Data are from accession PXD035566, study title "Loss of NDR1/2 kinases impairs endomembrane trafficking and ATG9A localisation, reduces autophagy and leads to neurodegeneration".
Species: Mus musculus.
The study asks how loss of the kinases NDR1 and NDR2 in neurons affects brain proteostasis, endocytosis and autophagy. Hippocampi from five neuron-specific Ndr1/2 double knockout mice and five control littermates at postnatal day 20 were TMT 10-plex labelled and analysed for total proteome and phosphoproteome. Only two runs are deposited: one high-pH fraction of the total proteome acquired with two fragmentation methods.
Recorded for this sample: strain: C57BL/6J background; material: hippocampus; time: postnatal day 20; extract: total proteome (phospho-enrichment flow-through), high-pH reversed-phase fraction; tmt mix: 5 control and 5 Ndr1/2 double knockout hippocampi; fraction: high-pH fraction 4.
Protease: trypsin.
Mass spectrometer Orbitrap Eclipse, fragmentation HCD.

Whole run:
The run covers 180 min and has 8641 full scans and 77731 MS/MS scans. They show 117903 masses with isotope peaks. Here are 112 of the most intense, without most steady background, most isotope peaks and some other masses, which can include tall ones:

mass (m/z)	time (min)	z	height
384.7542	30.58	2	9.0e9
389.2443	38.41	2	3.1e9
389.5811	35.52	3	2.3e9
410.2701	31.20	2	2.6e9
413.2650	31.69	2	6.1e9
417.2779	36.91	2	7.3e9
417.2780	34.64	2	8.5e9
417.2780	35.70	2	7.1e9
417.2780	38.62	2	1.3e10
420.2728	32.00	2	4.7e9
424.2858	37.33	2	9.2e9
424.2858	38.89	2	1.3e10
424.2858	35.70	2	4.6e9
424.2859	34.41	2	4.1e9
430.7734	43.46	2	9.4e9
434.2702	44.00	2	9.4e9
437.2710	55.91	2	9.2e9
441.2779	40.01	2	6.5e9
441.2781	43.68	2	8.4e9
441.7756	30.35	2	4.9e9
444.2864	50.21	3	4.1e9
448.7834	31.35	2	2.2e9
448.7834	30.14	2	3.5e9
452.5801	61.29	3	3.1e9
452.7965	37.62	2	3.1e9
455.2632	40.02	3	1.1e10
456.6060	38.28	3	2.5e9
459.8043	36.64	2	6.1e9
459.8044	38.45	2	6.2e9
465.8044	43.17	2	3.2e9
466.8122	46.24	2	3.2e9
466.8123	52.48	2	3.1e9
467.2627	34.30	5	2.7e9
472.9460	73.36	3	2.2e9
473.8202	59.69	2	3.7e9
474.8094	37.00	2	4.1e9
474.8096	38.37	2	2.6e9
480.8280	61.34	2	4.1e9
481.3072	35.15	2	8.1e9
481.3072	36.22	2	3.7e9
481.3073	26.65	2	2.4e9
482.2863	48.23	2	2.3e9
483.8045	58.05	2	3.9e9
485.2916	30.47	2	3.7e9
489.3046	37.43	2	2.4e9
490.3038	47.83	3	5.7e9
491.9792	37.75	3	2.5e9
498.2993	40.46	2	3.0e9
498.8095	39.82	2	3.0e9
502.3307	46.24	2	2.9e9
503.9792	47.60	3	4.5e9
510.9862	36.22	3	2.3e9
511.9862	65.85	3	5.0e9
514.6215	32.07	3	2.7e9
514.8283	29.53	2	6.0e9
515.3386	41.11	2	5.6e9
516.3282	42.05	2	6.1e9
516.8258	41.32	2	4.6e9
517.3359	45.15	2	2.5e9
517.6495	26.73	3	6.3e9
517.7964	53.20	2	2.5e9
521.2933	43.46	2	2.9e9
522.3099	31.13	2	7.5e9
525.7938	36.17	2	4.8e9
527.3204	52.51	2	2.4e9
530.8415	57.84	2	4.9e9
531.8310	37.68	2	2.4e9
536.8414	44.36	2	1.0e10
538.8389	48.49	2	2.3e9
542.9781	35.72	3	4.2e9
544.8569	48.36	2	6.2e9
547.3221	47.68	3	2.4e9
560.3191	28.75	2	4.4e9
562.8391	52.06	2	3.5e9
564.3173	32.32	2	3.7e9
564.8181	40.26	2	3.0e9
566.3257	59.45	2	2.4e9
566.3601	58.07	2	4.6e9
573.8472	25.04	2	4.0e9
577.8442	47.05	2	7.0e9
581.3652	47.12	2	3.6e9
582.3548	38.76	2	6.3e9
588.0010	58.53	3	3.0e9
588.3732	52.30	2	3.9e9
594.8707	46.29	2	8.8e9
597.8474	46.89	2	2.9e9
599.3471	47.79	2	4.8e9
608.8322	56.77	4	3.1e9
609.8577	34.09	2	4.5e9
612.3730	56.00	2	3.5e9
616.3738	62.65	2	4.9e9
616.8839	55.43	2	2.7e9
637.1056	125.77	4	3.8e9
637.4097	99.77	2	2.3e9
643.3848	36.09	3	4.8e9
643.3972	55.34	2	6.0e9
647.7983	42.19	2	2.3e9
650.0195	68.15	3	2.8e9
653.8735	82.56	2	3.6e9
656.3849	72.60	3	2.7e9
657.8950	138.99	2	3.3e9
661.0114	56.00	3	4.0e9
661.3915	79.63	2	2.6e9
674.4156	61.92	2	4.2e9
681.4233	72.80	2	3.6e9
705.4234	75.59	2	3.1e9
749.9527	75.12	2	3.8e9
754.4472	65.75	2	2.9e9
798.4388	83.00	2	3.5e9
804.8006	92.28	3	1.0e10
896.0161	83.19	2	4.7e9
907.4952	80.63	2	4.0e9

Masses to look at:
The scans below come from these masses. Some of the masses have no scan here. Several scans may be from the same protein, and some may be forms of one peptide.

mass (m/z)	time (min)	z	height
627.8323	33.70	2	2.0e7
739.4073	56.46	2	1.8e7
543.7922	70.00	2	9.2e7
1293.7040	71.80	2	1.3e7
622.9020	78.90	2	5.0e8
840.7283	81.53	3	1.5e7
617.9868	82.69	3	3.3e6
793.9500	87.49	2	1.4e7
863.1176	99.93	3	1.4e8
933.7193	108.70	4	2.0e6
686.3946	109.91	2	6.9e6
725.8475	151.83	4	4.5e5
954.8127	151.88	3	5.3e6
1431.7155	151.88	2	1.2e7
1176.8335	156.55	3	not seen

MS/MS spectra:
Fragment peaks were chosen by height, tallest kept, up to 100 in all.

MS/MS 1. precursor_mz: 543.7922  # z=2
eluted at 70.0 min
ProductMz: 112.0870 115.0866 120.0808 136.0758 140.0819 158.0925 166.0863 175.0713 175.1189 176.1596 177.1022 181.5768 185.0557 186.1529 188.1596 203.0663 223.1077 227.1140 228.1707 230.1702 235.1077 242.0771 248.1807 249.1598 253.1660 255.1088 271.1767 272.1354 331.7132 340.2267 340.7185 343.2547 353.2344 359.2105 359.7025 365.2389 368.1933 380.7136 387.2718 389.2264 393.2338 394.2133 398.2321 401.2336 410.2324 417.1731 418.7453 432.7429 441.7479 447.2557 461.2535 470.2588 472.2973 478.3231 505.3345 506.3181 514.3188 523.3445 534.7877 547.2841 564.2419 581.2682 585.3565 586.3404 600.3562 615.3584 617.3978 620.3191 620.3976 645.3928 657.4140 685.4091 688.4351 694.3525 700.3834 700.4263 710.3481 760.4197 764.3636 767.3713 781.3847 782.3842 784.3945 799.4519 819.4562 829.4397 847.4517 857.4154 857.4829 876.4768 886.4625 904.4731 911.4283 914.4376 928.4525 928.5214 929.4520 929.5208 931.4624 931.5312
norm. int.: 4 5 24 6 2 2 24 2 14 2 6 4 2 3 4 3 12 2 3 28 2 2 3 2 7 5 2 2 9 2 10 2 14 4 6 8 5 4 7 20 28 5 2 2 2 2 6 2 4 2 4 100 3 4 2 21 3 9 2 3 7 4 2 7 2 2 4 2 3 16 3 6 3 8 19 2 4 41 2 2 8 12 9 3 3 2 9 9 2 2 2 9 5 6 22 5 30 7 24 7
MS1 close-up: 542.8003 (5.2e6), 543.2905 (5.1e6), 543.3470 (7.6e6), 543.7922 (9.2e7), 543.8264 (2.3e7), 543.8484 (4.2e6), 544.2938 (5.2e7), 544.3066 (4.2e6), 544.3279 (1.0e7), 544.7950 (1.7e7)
Possible sequences:
1. [+229.1629]-YLRDSGF, 0.85
From: Profilin-2 (Pfn2, Q9JJV2)
Fragment assignments: 112.0870: imm. R-NH3 | 120.0808: imm. F | 136.0758: imm. Y | 166.0863: y1 | 223.1077: y2 | 230.1702: intact tag | 365.2389: a1 | 380.7136: b4-NH3++ | 389.2264: b4++ | 393.2338: b1 | 432.7429: b5++ | 461.2535: b6++ | 478.3231: a2 | 506.3181: b2 | 534.7877: parent-H2O++ | 564.2419: y5-NH3 | 581.2682: y5 | 645.3928: b3-NH3 | 694.3525: y6 | 760.4197: b4-NH3 | 847.4517: b5-NH3 | 904.4731: b6-NH3

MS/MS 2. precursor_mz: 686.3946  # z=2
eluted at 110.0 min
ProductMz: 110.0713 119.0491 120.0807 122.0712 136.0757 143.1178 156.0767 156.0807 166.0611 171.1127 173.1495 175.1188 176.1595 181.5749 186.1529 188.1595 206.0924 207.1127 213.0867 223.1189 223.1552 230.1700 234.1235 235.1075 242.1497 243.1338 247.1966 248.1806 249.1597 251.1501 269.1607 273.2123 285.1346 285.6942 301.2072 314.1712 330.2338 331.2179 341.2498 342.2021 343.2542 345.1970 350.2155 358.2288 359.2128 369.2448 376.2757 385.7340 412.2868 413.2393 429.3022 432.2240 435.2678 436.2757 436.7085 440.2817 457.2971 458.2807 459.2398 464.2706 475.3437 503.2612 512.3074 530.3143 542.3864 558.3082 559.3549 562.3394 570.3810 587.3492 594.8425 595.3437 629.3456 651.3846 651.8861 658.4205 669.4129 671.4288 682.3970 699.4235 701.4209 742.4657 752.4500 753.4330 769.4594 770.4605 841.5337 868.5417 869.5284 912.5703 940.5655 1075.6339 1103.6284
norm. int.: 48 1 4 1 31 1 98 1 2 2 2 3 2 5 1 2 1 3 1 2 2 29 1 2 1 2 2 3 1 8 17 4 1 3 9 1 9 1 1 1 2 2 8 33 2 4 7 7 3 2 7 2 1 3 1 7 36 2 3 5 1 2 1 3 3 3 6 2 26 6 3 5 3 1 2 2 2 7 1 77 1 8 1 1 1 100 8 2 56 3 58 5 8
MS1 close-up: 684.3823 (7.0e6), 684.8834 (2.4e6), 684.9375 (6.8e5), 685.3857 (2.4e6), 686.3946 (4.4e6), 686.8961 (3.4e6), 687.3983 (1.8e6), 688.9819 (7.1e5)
Possible sequences:
1. [+229.1629]-QVLEAVAYLH, 0.99
From: CaM kinase-like vesicle-associated protein (Camkv, Q3UHL1)
Fragment assignments: 110.0713: imm. H | 136.0757: imm. Y | 143.1178: internal AV-CO | 156.0767: y1 | 171.1127: internal AV | 207.1127: internal AY-CO | 230.1700: intact tag | 235.1075: internal AY | 242.1497: internal AVA | 243.1338: internal LE | 251.1501: y2-H2O | 269.1607: y2 | 314.1712: internal LEA | 330.2338: a1 | 342.2021: internal VLE | 358.2288: b1 | 413.2393: internal VLEA | 429.3022: a2 | 432.2240: y3 | 457.2971: b2 | 503.2612: y4 | 542.3864: a3 | 570.3810: b3 | 671.4288: a4 | 682.3970: b4-NH3 | 699.4235: b4 | 742.4657: a5 | 752.4500: b5-H2O | 753.4330: b5-NH3 | 770.4605: b5 | 841.5337: a6 | 869.5284: b6 | 912.5703: a7 | 940.5655: b7 | 1075.6339: a8 | 1103.6284: b8

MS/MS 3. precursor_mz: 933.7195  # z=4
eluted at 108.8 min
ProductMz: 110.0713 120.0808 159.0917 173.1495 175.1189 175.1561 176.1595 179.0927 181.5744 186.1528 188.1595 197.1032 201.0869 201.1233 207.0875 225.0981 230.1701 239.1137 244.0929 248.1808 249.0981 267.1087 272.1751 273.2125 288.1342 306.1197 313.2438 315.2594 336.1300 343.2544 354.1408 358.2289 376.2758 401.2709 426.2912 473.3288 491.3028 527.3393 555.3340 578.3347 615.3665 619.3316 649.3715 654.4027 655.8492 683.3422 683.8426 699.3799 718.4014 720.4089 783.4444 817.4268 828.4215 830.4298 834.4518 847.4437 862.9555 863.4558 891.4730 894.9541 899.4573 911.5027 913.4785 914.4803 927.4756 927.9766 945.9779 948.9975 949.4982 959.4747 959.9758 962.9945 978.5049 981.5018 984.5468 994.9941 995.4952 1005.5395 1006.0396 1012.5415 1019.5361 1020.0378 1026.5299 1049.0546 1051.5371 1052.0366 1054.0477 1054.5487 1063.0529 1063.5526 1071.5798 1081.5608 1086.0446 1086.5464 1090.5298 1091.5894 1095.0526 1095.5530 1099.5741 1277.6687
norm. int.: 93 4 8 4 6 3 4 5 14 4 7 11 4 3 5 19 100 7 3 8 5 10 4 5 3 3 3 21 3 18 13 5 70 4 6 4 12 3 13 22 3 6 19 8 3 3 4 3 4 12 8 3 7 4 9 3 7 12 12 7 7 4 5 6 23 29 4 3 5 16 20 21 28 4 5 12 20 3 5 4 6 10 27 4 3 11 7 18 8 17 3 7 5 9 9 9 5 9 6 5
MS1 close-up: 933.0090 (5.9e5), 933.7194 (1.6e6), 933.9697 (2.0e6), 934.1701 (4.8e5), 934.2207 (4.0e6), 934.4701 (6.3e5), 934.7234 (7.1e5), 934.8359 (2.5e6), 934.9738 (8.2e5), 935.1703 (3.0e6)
Possible sequences:
1. [+229.1629]-LM[+15.9949]EVEQDQRITAEEAISHEWISGNAASDK[+229.1629], 0.99
From: CaM kinase-like vesicle-associated protein (Camkv, Q3UHL1)
Fragment assignments: 110.0713: imm. H | 159.0917: imm. W | 197.1032: internal SH-CO | 201.0869: internal AE | 201.1233: internal IS | 207.0875: internal SH-H2O | 225.0981: internal SH | 230.1701: intact tag | 239.1137: internal HE-CO | 244.0929: internal QD | 249.0981: internal HE-H2O | 267.1087: internal HE | 315.2594: a1 | 336.1300: internal SHE-H2O | 343.2544: b1 | 354.1408: internal SHE | 376.2758: y1 | 426.2912: b2-CH4SO | 491.3028: y2 | 555.3340: b3-CH4SO | 578.3347: y3 | 619.3316: b3 | 649.3715: y4 | 654.4027: b4-CH4SO | 718.4014: b4 | 720.4089: y5 | 783.4444: b5-CH4SO | 817.4268: y6-NH3 | 830.4298: b12++ | 834.4518: y6 | 847.4437: b5 | 891.4730: y7 | 894.9541: b13++ | 899.4573: y15-NH3++ | 911.5027: b6-CH4SO | 959.4747: b14++ | 959.9758: b14++ isotope | 978.5049: y8 | 994.9941: b15++ | 995.4952: b15++ isotope | 1026.5299: b7-CH4SO | 1051.5371: b16++ | 1086.0446: b17-H2O++ | 1086.5464: b17-NH3++ | 1090.5298: b7 | 1091.5894: y9 | 1095.0526: b17++ | 1095.5530: b17++ isotope | 1277.6687: y10

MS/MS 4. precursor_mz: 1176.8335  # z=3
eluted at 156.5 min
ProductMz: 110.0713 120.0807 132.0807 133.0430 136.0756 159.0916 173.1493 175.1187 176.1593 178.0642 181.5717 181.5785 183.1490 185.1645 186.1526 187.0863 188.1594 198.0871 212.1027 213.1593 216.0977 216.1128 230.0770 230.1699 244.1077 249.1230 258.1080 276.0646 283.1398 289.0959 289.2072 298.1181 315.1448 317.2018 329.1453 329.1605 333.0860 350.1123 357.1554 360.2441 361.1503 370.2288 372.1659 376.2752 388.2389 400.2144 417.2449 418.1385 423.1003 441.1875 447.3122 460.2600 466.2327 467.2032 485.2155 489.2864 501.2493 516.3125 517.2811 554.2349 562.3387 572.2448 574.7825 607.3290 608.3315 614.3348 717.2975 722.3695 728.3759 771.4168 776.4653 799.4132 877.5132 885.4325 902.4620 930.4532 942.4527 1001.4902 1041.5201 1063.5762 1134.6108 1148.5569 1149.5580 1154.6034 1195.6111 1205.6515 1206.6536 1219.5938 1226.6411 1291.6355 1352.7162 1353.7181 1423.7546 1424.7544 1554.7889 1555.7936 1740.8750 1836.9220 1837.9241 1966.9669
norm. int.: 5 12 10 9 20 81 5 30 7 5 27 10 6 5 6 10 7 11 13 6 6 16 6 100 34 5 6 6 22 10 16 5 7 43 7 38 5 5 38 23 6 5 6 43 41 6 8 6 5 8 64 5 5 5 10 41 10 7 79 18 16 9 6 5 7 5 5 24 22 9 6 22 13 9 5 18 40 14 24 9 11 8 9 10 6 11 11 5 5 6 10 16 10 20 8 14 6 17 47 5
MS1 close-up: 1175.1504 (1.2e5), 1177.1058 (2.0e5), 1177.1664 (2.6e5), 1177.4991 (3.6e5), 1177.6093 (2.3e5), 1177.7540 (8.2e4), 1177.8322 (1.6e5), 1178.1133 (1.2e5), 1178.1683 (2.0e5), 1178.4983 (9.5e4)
Possible sequences:
1. [+42.0106]-AGWQSYVDNLM[+15.9949]C[+57.0215]DGC[+57.0215]C[+57.0215]QEAAIVGYC[+57.0215]DAK[+229.1629], 0.90
From: Profilin-2 (Pfn2, Q9JJV2)
Fragment assignments: 133.0430: imm. C(cam) | 136.0756: imm. Y | 159.0916: imm. W | 230.1699: intact tag | 329.1453: internal VDN | 329.1605: a3 | 333.0860: internal C[+57.0215]DG | 357.1554: b3 | 372.1659: internal GWQ | 376.2752: y1 | 418.1385: internal C[+57.0215]QE | 423.1003: internal M[+15.9949]C[+57.0215]D | 447.3122: y2 | 467.2032: b4-H2O | 485.2155: b4 | 554.2349: b5-H2O | 562.3387: y3 | 572.2448: b5 | 717.2975: b6-H2O | 722.3695: y4 | 885.4325: y5 | 942.4527: y6 | 1041.5201: y7 | 1154.6034: y8
Further peaks fit a co-eluting peptide: [+229.1629]-SAEPNAMAFAAGETFLVLER, 2+, precursor 1177.11. Ions: 175.1187: y1 | 388.2389: b2 | 417.2449: y3 | 516.3125: y4 | 517.2811: b3 | 614.3348: b4 | 728.3759: b5 | 776.4653: y6 | 799.4132: b6 | 877.5132: y7 | 930.4532: b7 | 1001.4902: b8 | 1063.5762: y9 | 1134.6108: y10 | 1148.5569: b9 | 1205.6515: y11 | 1219.5938: b10 | 1352.7162: y12 | 1423.7546: y13 | 1554.7889: y14 | 1836.9220: y17

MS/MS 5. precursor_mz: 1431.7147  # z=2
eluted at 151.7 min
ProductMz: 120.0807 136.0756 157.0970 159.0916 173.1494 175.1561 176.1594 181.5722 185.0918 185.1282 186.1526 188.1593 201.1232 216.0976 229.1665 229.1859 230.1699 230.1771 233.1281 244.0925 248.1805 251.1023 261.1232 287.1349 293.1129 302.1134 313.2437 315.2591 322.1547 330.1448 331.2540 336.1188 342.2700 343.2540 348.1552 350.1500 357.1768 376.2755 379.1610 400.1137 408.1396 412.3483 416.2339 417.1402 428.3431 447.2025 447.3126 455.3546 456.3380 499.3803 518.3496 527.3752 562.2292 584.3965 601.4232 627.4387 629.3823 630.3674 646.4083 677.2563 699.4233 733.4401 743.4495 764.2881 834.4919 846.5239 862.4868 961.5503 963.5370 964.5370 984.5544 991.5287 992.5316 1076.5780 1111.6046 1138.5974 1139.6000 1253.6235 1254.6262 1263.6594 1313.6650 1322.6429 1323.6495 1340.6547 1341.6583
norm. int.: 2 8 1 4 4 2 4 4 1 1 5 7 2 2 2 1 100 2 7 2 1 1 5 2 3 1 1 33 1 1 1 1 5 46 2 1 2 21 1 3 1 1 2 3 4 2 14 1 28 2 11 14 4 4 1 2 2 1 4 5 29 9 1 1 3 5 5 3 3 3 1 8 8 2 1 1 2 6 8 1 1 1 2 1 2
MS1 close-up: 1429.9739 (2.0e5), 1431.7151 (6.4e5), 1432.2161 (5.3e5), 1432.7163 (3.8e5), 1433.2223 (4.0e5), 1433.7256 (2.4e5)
Possible sequences:
1. [+229.1629]-ILAGDYEFDSPYWDDISQAAK[+229.1629], 0.99
From: CaM kinase-like vesicle-associated protein (Camkv, Q3UHL1)
Fragment assignments: 120.0807: imm. F | 136.0756: imm. Y | 157.0970: internal SP-CO | 159.0916: imm. W | 185.0918: internal SP | 185.1282: internal LA | 201.1232: internal IS | 216.0976: internal SQ | 230.1699: intact tag | 233.1281: internal PY-CO | 244.0925: internal AGD | 261.1232: internal PY | 287.1349: internal SQA | 293.1129: internal YE | 302.1134: internal WD | 315.2591: a1 | 322.1547: internal YW-CO | 330.1448: internal SPY-H2O | 336.1188: internal GDY | 343.2540: b1 | 348.1552: internal SPY | 350.1500: internal YW | 357.1768: internal LAGD | 376.2755: y1 | 408.1396: internal DYE | 417.1402: internal WDD | 428.3431: a2 | 447.2025: internal PYW | 447.3126: y2 | 456.3380: b2 | 499.3803: a3 | 518.3496: y3 | 527.3752: b3 | 562.2292: internal PYWD | 584.3965: b4 | 629.3823: y4-NH3 | 646.4083: y4 | 677.2563: internal PYWDD | 699.4233: b5 | 733.4401: y5 | 834.4919: a6 | 846.5239: y6 | 862.4868: b6 | 961.5503: y7 | 963.5370: a7 | 964.5370: a7 isotope | 991.5287: b7 | 992.5316: b7 isotope | 1076.5780: y8 | 1138.5974: b8 | 1139.6000: b8 isotope | 1253.6235: b9 | 1254.6262: b9 isotope | 1322.6429: b10-H2O | 1323.6495: b10-H2O isotope | 1340.6547: b10

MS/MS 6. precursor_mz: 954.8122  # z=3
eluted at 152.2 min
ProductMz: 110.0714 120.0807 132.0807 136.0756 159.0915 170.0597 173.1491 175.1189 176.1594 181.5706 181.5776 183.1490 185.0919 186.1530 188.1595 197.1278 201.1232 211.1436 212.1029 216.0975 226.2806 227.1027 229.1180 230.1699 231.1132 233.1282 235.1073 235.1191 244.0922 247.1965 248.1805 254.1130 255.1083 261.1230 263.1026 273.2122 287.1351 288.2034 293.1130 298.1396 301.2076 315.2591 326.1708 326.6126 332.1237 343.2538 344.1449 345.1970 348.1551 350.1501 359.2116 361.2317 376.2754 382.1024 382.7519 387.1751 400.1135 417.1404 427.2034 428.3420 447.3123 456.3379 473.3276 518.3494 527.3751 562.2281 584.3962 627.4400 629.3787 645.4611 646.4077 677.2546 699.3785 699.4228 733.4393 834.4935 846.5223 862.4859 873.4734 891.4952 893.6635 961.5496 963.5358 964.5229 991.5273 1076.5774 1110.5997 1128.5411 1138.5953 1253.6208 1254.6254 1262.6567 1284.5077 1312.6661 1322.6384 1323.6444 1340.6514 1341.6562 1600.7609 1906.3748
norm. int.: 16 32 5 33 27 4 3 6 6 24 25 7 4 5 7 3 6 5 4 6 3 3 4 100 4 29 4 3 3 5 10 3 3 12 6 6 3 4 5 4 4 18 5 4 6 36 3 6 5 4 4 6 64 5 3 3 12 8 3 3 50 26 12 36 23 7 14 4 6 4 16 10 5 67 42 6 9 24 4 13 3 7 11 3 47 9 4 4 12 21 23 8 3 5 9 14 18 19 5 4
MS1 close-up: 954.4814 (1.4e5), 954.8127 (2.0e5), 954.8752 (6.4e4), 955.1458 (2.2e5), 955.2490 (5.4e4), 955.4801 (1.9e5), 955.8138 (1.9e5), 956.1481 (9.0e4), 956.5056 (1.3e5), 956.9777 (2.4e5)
The same neutral mass as scan 5, in a different charge state. The peaks in common include scan 5's y1, y2, y3, y4, y5, y6, y7 and y8.
Possible sequences:
1. [+229.1629]-ILAGDYEFDSPYWDDISQAAK[+229.1629], 0.99
From: CaM kinase-like vesicle-associated protein (Camkv, Q3UHL1)
Fragment assignments: 120.0807: imm. F | 136.0756: imm. Y | 159.0915: imm. W | 185.0919: internal SP | 201.1232: internal IS | 216.0975: internal SQ | 229.1180: internal DI | 230.1699: intact tag | 233.1282: internal PY-CO | 235.1073: internal FD-CO | 244.0922: internal AGD | 261.1230: internal PY | 263.1026: internal FD | 287.1351: internal SQA | 293.1130: internal YE | 315.2591: a1 | 343.2538: b1 | 344.1449: internal DDI | 348.1551: internal SPY | 350.1501: internal YW | 376.2754: y1 | 417.1404: internal WDD | 428.3420: a2 | 447.3123: y2 | 456.3379: b2 | 518.3494: y3 | 527.3751: b3 | 562.2281: internal PYWD | 584.3962: b4 | 629.3787: y4-NH3 | 646.4077: y4 | 677.2546: internal PYWDD | 699.4228: b5 | 733.4393: y5 | 834.4935: a6 | 846.5223: y6 | 862.4859: b6 | 961.5496: y7 | 963.5358: a7 | 991.5273: b7 | 1076.5774: y8 | 1110.5997: a8 | 1138.5953: b8 | 1253.6208: b9 | 1254.6254: b9 isotope | 1262.6567: y9 | 1312.6661: a10 | 1322.6384: b10-H2O | 1323.6444: b10-H2O isotope | 1340.6514: b10 | 1341.6562: b10 isotope | 1600.7609: b12

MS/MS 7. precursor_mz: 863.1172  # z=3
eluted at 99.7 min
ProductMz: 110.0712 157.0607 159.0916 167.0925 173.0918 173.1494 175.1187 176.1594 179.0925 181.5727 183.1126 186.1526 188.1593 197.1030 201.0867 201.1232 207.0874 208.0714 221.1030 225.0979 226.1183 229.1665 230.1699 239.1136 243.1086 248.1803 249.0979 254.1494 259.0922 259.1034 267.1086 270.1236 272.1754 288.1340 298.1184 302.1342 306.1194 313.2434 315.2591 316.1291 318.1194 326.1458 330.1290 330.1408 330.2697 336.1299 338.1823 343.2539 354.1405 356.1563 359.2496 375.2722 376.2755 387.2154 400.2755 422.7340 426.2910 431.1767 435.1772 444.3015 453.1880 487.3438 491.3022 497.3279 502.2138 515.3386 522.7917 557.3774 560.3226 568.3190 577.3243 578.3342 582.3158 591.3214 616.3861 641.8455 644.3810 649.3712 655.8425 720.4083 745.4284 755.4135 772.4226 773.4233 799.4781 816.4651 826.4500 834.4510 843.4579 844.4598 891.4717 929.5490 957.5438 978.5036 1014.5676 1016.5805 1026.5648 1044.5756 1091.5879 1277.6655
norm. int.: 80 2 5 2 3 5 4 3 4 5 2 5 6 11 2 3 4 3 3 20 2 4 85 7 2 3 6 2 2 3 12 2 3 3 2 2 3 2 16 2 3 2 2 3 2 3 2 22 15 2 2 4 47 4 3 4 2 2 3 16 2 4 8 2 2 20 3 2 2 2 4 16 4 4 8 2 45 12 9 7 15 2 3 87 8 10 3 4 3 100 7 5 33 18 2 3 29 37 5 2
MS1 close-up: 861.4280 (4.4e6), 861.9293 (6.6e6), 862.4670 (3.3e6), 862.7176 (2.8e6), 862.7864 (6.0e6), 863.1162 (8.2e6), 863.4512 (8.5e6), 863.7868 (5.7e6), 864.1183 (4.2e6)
Relative to scan 3, this peptide measures about 1144.52 Da lighter. The peaks in common include scan 3's y3, y4, y5, y6, y7, y8, y9 and y10.
Possible sequences:
1. [+229.1629]-ITAEEAISHEWISGNAASDK[+229.1629], 0.99
From: CaM kinase-like vesicle-associated protein (Camkv, Q3UHL1)
Fragment assignments: 110.0712: imm. H | 159.0916: imm. W | 173.0918: internal TA | 183.1126: internal IS-H2O | 197.1030: internal SH-CO | 201.0867: internal AE | 201.1232: internal IS | 207.0874: internal SH-H2O | 225.0979: internal SH | 230.1699: intact tag | 239.1136: internal HE-CO | 243.1086: internal GNA | 249.0979: internal HE-H2O | 259.0922: internal EE | 259.1034: internal SGN | 267.1086: internal HE | 288.1340: internal EW-CO | 298.1184: internal EW-H2O | 302.1342: internal TAE | 315.2591: a1 | 316.1291: internal EW | 330.1290: internal AEE | 330.1408: internal SGNA | 336.1299: internal SHE-H2O | 338.1823: internal ISH | 343.2539: b1 | 354.1405: internal SHE | 359.2496: y1-NH3 | 376.2755: y1 | 426.2910: b2-H2O | 431.1767: internal TAEE | 435.1772: internal HEW-H2O | 444.3015: b2 | 453.1880: internal HEW | 487.3438: a3 | 491.3022: y2 | 497.3279: b3-H2O | 515.3386: b3 | 560.3226: y3-H2O | 578.3342: y3 | 582.3158: b9-H2O++ | 591.3214: b9++ | 616.3861: a4 | 644.3810: b4 | 649.3712: y4 | 655.8425: b10++ | 720.4083: y5 | 745.4284: a5 | 755.4135: b5-H2O | 773.4233: b5 | 816.4651: a6 | 826.4500: b6-H2O | 834.4510: y6 | 844.4598: b6 | 891.4717: y7 | 929.5490: a7 | 957.5438: b7 | 978.5036: y8 | 1016.5805: a8 | 1026.5648: b8-H2O | 1044.5756: b8 | 1091.5879: y9 | 1277.6655: y10

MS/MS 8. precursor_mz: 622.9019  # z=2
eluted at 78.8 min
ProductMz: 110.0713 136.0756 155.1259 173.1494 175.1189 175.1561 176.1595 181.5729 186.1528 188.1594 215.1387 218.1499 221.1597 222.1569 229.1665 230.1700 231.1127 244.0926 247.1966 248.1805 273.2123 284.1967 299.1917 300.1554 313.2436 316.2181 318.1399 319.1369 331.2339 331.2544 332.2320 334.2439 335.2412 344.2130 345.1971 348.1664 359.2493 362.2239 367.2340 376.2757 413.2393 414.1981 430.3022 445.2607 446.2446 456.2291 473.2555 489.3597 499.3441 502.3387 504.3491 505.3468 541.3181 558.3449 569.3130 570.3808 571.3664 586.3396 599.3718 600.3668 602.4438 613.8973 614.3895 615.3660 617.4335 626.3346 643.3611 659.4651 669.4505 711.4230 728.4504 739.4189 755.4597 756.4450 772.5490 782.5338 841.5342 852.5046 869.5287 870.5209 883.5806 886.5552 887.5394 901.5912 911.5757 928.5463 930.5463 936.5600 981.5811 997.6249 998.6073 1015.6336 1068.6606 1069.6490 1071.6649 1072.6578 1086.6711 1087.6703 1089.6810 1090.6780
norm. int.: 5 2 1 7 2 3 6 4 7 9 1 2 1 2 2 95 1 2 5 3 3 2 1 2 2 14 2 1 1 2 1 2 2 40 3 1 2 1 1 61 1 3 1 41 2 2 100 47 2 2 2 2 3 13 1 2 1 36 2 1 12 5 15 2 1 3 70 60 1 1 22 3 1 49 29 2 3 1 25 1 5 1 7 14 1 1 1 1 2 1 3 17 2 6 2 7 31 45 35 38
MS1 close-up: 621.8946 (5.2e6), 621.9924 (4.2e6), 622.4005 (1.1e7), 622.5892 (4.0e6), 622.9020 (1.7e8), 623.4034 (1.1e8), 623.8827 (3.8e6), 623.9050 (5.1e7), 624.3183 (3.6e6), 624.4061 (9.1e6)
Possible sequences:
1. [+229.1629]-NEIGILK[+229.1629], 0.99
From: CaM kinase-like vesicle-associated protein (Camkv, Q3UHL1)
Fragment assignments: 230.1700: intact tag | 284.1967: internal IGI | 300.1554: internal EIG | 316.2181: a1 | 344.2130: b1 | 359.2493: y1-NH3 | 376.2757: y1 | 413.2393: internal EIGI | 445.2607: a2 | 456.2291: b2-NH3 | 473.2555: b2 | 489.3597: y2 | 558.3449: a3 | 569.3130: b3-NH3 | 586.3396: b3 | 602.4438: y3 | 613.8973: parent-H2O++ | 614.3895: parent-NH3++ | 615.3660: a4 | 626.3346: b4-NH3 | 643.3611: b4 | 659.4651: y4 | 728.4504: a5 | 739.4189: b5-NH3 | 756.4450: b5 | 772.5490: y5 | 841.5342: a6 | 852.5046: b6-NH3 | 869.5287: b6 | 883.5806: y6-H2O | 901.5912: y6

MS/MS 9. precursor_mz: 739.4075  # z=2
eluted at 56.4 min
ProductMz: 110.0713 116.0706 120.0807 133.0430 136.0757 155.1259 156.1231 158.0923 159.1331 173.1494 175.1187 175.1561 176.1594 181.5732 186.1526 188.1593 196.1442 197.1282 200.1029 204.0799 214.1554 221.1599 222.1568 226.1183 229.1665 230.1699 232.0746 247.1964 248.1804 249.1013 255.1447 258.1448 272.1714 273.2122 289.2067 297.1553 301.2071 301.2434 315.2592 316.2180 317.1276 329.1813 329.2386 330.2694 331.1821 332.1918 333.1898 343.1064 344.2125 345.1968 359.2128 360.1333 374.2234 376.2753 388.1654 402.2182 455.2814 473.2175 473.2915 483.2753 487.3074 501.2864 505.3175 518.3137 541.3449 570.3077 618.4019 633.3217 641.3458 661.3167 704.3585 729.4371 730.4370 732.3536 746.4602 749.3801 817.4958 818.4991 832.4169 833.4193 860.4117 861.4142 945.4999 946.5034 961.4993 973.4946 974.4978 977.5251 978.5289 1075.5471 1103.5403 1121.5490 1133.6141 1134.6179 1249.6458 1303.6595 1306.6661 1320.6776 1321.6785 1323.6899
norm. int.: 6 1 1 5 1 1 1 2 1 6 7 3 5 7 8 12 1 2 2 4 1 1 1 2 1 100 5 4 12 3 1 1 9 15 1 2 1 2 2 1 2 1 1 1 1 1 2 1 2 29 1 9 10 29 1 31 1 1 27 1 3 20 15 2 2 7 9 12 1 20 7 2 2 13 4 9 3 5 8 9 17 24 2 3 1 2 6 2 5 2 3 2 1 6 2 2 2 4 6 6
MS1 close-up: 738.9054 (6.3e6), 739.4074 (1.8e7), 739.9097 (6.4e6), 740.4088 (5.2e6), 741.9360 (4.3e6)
Possible sequences:
1. [+229.1629]-DGVC[+57.0215]AQIEK[+229.1629], 0.99
From: CaM kinase-like vesicle-associated protein (Camkv, Q3UHL1)
Fragment assignments: 133.0430: imm. C(cam) | 230.1699: intact tag | 317.1276: internal GVC[+57.0215] | 345.1968: b1 | 360.1333: internal C[+57.0215]AQ | 374.2234: a2 | 376.2753: y1 | 388.1654: internal GVC[+57.0215]A | 402.2182: b2 | 473.2175: internal C[+57.0215]AQI | 473.2915: a3 | 483.2753: b3-H2O | 487.3074: y2-H2O | 501.2864: b3 | 505.3175: y2 | 618.4019: y3 | 633.3217: a4 | 661.3167: b4 | 704.3585: a5 | 729.4371: y4-NH3 | 732.3536: b5 | 746.4602: y4 | 817.4958: y5 | 832.4169: a6 | 860.4117: b6 | 945.4999: a7 | 973.4946: b7 | 977.5251: y6 | 1133.6141: y8

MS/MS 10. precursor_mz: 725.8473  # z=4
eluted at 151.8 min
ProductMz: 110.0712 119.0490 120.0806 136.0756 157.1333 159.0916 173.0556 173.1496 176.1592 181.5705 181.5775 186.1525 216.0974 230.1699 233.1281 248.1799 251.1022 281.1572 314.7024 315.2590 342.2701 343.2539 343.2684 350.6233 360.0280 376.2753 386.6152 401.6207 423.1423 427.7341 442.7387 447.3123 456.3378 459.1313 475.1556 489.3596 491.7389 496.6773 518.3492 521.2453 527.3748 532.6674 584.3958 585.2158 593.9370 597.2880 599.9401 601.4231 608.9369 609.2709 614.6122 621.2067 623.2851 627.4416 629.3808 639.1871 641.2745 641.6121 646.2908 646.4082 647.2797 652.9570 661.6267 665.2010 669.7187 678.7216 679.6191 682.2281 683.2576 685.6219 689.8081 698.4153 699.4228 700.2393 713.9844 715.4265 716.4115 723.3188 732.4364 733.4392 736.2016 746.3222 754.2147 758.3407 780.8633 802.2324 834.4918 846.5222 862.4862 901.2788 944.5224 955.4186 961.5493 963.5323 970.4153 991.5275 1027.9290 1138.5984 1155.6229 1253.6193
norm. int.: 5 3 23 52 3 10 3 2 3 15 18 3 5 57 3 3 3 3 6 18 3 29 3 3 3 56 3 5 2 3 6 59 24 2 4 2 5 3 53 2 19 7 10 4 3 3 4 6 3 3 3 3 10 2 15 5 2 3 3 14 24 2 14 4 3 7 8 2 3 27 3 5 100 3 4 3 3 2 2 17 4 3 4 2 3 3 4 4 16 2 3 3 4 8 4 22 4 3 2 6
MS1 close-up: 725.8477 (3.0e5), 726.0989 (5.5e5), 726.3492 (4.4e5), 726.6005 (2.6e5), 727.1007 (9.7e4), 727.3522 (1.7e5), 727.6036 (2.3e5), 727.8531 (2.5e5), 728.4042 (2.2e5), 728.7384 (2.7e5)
Compared with scan 5, this peptide measures about 37.95 Da heavier. The peaks in common include that scan's b9, y1, y2, y3, y4, y5, y6 and y7.
Possible sequences:
1. [+229.1629]-ILAGDYEFDSPYWDDISQAAK[+229.1629], carrying a calcium ion in place of two protons (+37.947 Da) at an undetermined site, 0.90
From: CaM kinase-like vesicle-associated protein (Camkv, Q3UHL1)
Fragment assignments: 120.0806: imm. F | 136.0756: imm. Y | 159.0916: imm. W | 173.0556: internal GD | 216.0974: internal SQ | 230.1699: intact tag | 315.2590: a1 | 343.2539: b1 | 376.2753: y1 | 447.3123: y2 | 456.3378: b2 | 518.3492: y3 | 527.3748: b3 | 584.3958: b4 | 629.3808: y4-NH3 | 646.4082: y4 | 699.4228: b5 | 715.4265: y5-H2O | 716.4115: y5-NH3 | 733.4392: y5 | 780.8633: y11++ | 834.4918: a6 | 846.5222: y6 | 862.4862: b6 | 944.5224: y7-NH3 | 955.4186: y14++ | 961.5493: y7 | 963.5323: a7 | 991.5275: b7 | 1138.5984: b8 | 1253.6193: b9

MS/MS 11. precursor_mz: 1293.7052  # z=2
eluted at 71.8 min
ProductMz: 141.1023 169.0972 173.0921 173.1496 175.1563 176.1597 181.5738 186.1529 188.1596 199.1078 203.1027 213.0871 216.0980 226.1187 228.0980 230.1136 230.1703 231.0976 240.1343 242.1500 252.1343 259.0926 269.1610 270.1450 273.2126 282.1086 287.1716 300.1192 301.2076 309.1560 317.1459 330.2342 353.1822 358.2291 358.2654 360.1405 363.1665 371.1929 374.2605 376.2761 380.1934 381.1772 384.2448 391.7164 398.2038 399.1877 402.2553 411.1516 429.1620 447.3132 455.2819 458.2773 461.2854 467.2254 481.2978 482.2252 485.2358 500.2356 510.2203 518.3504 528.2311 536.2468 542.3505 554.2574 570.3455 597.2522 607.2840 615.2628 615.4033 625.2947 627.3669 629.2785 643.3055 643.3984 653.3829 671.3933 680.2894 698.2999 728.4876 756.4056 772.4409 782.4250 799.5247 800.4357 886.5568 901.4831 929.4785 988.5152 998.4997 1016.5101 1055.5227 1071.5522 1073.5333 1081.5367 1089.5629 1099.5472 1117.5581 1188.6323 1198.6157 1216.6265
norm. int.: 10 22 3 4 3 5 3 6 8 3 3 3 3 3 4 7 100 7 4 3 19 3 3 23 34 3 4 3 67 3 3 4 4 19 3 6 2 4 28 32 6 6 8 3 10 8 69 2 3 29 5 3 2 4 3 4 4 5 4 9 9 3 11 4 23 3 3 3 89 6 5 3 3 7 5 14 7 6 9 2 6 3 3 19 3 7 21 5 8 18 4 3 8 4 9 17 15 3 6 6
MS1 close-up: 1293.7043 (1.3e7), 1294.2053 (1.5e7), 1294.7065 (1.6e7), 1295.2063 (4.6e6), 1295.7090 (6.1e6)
Possible sequences:
1. [+229.1629]-ATPATEESTVPATQSSALPAAK[+229.1629], 0.99
From: CaM kinase-like vesicle-associated protein (Camkv, Q3UHL1)
Fragment assignments: 141.1023: internal PA-CO | 169.0972: internal PA | 173.0921: internal AT | 199.1078: internal TP | 203.1027: internal TE-CO | 213.0871: internal TE-H2O | 216.0980: internal QS | 230.1136: internal TQ | 230.1703: intact tag | 231.0976: internal TE | 240.1343: internal PAA | 252.1343: internal TPA-H2O | 259.0926: internal EE | 270.1450: internal TPA | 273.2126: a1 | 301.2076: b1 | 317.1459: internal TQS | 358.2654: y1-H2O | 360.1405: internal TEE | 371.1929: internal TPAT | 374.2605: a2 | 376.2761: y1 | 384.2448: b2-H2O | 398.2038: internal PATQ | 399.1877: internal PATE | 402.2553: b2 | 447.3132: y2 | 481.2978: b3-H2O | 485.2358: internal PATQS | 518.3504: y3 | 528.2311: internal PATEE | 542.3505: a4 | 570.3455: b4 | 615.2628: internal PATEES | 615.4033: y4 | 643.3984: a5 | 653.3829: b5-H2O | 671.3933: b5 | 728.4876: y5 | 772.4409: a6 | 782.4250: b6-H2O | 799.5247: y6 | 800.4357: b6 | 886.5568: y7 | 901.4831: a7 | 929.4785: b7 | 988.5152: a8 | 998.4997: b8-H2O | 1016.5101: b8 | 1089.5629: a9 | 1099.5472: b9-H2O | 1117.5581: b9 | 1188.6323: a10 | 1198.6157: b10-H2O | 1216.6265: b10

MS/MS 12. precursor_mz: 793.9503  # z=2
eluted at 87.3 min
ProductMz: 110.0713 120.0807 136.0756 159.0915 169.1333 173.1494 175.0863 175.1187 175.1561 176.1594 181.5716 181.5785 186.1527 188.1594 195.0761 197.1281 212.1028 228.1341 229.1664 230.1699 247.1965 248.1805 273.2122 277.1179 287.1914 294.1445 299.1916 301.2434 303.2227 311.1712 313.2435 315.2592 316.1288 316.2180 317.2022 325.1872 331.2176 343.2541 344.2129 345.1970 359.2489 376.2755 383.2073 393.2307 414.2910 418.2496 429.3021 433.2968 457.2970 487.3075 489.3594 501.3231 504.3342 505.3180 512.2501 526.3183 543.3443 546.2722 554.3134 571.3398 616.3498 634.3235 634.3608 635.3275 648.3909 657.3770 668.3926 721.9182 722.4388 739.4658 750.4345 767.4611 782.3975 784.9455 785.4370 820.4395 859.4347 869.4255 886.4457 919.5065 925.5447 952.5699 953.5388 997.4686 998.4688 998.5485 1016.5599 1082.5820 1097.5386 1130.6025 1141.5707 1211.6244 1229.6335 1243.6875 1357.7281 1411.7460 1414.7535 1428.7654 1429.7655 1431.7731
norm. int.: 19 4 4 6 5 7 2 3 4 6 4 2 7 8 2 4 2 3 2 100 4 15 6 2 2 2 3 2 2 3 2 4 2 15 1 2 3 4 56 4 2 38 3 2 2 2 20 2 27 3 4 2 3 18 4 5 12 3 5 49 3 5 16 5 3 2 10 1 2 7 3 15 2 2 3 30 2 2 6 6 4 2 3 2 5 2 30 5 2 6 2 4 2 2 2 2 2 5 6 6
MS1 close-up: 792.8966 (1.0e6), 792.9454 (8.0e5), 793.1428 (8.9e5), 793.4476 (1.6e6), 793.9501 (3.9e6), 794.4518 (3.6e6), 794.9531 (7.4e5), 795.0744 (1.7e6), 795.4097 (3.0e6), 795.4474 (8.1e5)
Possible sequences:
1. [+229.1629]-NLNPVWEEK[+229.1629], 0.99
From: Protein unc-13 homolog B (Unc13b, Q9Z1N9) (or a close relative)
Fragment assignments: 159.0915: imm. W | 169.1333: internal PV-CO | 197.1281: internal PV | 212.1028: internal NP | 228.1341: internal LN | 230.1699: intact tag | 311.1712: internal NPV | 316.1288: internal WE | 316.2180: a1 | 325.1872: internal LNP | 344.2129: b1 | 359.2489: y1-NH3 | 376.2755: y1 | 383.2073: internal PVW | 429.3021: a2 | 457.2970: b2 | 487.3075: y2-H2O | 505.3180: y2 | 512.2501: internal PVWE | 543.3443: a3 | 554.3134: b3-NH3 | 571.3398: b3 | 616.3498: y3-H2O | 634.3608: y3 | 668.3926: b4 | 739.4658: a5 | 750.4345: b5-NH3 | 767.4611: b5 | 784.9455: parent-H2O++ | 785.4370: parent-NH3++ | 820.4395: y4 | 919.5065: y5 | 925.5447: a6 | 953.5388: b6 | 998.5485: y6-H2O | 1016.5599: y6 | 1082.5820: b7 | 1130.6025: y7 | 1211.6244: b8 | 1243.6875: y8

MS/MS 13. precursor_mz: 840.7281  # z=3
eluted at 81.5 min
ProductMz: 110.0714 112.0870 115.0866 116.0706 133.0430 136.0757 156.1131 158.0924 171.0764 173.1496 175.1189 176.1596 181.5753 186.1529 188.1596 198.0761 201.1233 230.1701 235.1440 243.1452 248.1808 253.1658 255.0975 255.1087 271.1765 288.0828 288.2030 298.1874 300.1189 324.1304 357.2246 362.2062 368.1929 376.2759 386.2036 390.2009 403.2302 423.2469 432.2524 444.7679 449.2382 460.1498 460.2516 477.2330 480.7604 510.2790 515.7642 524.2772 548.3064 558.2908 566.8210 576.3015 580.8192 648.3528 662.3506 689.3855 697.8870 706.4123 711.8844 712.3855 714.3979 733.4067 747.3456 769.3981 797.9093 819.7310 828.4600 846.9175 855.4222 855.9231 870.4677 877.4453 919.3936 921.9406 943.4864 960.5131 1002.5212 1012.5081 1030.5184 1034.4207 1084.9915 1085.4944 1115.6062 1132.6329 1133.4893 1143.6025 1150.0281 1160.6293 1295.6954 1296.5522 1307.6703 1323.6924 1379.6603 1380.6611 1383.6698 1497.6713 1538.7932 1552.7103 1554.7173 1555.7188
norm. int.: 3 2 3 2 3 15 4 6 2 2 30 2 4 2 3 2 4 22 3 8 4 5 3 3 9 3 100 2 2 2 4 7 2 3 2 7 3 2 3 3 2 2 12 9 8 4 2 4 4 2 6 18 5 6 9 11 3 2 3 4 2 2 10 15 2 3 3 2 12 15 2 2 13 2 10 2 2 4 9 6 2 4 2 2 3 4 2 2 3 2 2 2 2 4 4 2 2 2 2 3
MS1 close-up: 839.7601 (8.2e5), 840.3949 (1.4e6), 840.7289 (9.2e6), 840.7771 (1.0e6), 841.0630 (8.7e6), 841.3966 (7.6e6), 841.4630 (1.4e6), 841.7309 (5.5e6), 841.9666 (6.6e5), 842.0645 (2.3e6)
Possible sequences:
1. [+229.1629]-C[+57.0215]SVIRDSLYVDGDC[+57.0215]TM[+15.9949]DIR, 0.99
From: Profilin-2 (Pfn2, Q9JJV2)
Fragment assignments: 112.0870: imm. R-NH3 | 133.0430: imm. C(cam) | 136.0757: imm. Y | 158.0924: y1-NH3 | 175.1189: y1 | 201.1233: internal SL | 230.1701: intact tag | 271.1765: y2-NH3 | 288.0828: internal DGD | 288.2030: y2 | 362.2062: a1 | 386.2036: y3-NH3 | 390.2009: b1 | 403.2302: y3 | 423.2469: b5++ | 449.2382: a2 | 477.2330: b2 | 480.7604: b6++ | 515.7642: b7-NH3++ | 524.2772: b7++ | 548.3064: a3 | 558.2908: b3-H2O | 576.3015: b3 | 580.8192: b8++ | 662.3506: b9++ | 689.3855: b4 | 711.8844: b10++ | 712.3855: b10++ isotope | 747.3456: y6-CH4SO | 769.3981: b11++ | 797.9093: b12++ | 828.4600: b5-NH3 | 855.4222: b13++ | 855.9231: b13++ isotope | 919.3936: y8-CH4SO | 943.4864: b6-NH3 | 960.5131: b6 | 1030.5184: b7-NH3 | 1034.4207: y9-CH4SO | 1132.6329: a8 | 1133.4893: y10-CH4SO | 1143.6025: b8-NH3 | 1160.6293: b8 | 1295.6954: a9 | 1296.5522: y11-CH4SO | 1323.6924: b9

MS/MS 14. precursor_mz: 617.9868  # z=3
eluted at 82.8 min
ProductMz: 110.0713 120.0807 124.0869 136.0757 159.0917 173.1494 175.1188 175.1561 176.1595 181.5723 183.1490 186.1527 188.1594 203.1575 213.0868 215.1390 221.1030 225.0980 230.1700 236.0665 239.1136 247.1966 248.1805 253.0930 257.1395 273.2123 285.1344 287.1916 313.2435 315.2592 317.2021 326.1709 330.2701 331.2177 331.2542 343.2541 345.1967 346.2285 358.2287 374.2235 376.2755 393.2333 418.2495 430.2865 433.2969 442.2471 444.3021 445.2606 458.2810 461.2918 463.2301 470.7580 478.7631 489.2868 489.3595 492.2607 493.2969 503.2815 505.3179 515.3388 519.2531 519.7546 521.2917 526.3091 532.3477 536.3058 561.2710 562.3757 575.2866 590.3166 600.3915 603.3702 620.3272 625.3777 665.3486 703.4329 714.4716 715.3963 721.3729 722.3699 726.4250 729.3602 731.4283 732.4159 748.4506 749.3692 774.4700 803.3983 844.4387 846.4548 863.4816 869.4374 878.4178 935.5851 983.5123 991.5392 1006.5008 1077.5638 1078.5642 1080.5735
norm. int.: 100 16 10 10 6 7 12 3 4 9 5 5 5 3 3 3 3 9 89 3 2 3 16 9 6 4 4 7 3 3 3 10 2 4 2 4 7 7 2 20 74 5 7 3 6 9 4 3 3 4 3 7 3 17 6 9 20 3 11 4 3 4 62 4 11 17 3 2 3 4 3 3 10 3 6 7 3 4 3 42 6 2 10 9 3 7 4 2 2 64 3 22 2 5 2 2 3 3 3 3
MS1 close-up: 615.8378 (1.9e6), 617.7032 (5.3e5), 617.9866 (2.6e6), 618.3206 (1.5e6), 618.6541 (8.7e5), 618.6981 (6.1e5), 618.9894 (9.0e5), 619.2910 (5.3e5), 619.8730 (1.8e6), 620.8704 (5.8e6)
Possible sequences:
1. [+229.1629]-GSFPLDHFGEC[+57.0215]K[+229.1629], 0.99
From: Cytochrome c oxidase assembly protein COX19 (Cox19, Q8K0C8)
Fragment assignments: 110.0713: imm. H | 120.0807: imm. F | 225.0980: internal DH-CO | 230.1700: intact tag | 253.0930: internal DH | 257.1395: internal HF-CO | 285.1344: internal HF | 287.1916: b1 | 326.1709: internal PLD | 346.2285: a2 | 374.2235: b2 | 376.2755: y1 | 463.2301: internal PLDH | 492.2607: b7++ | 493.2969: a3 | 503.2815: b3-H2O | 521.2917: b3 | 536.3058: y2 | 561.2710: y7++ | 665.3486: y3 | 703.4329: a5 | 722.3699: y4 | 731.4283: b5 | 846.4548: b6 | 869.4374: y5 | 983.5123: b7 | 1006.5008: y6

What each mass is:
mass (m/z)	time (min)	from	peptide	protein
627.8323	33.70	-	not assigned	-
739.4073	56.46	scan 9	[+229.1629]-DGVC[+57.0215]AQIEK[+229.1629]	Camkv
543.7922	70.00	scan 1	[+229.1629]-YLRDSGF	Pfn2
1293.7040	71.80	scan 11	[+229.1629]-ATPATEESTVPATQSSALPAAK[+229.1629]	Camkv
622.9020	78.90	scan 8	[+229.1629]-NEIGILK[+229.1629]	Camkv
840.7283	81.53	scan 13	[+229.1629]-C[+57.0215]SVIRDSLYVDGDC[+57.0215]TM[+15.9949]DIR	Pfn2
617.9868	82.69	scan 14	[+229.1629]-GSFPLDHFGEC[+57.0215]K[+229.1629]	Cox19
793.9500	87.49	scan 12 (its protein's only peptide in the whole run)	[+229.1629]-NLNPVWEEK[+229.1629]	Unc13b (or a close relative) (rests on one peptide)
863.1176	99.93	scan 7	[+229.1629]-ITAEEAISHEWISGNAASDK[+229.1629]	Camkv
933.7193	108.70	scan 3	[+229.1629]-LM[+15.9949]EVEQDQRITAEEAISHEWISGNAASDK[+229.1629]	Camkv
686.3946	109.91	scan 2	[+229.1629]-QVLEAVAYLH	Camkv
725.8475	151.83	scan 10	[+229.1629]-ILAGDYEFDSPYWDDISQAAK[+229.1629] with a calcium ion in place of two protons (+37.947 Da); the site is not settled	Camkv
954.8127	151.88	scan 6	[+229.1629]-ILAGDYEFDSPYWDDISQAAK[+229.1629]	Camkv
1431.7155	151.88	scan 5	[+229.1629]-ILAGDYEFDSPYWDDISQAAK[+229.1629]	Camkv
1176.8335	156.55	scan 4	[+42.0106]-AGWQSYVDNLM[+15.9949]C[+57.0215]DGC[+57.0215]C[+57.0215]QEAAIVGYC[+57.0215]DAK[+229.1629]	Pfn2

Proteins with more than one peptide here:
- Scans 1, 4 and 13: 3 peptides of Profilin-2 (Pfn2, Q9JJV2). These scans cover residues 2-29, 71-89 and 134-140 of its 140 residues.
- Scans 2, 3, 5, 6, 7, 8, 9, 10 and 11: 7 peptides of CaM kinase-like vesicle-associated protein (Camkv, Q3UHL1). These scans cover residues 69-75, 128-137, 240-260, 266-294, 298-306 and 445-466 of its 512 residues.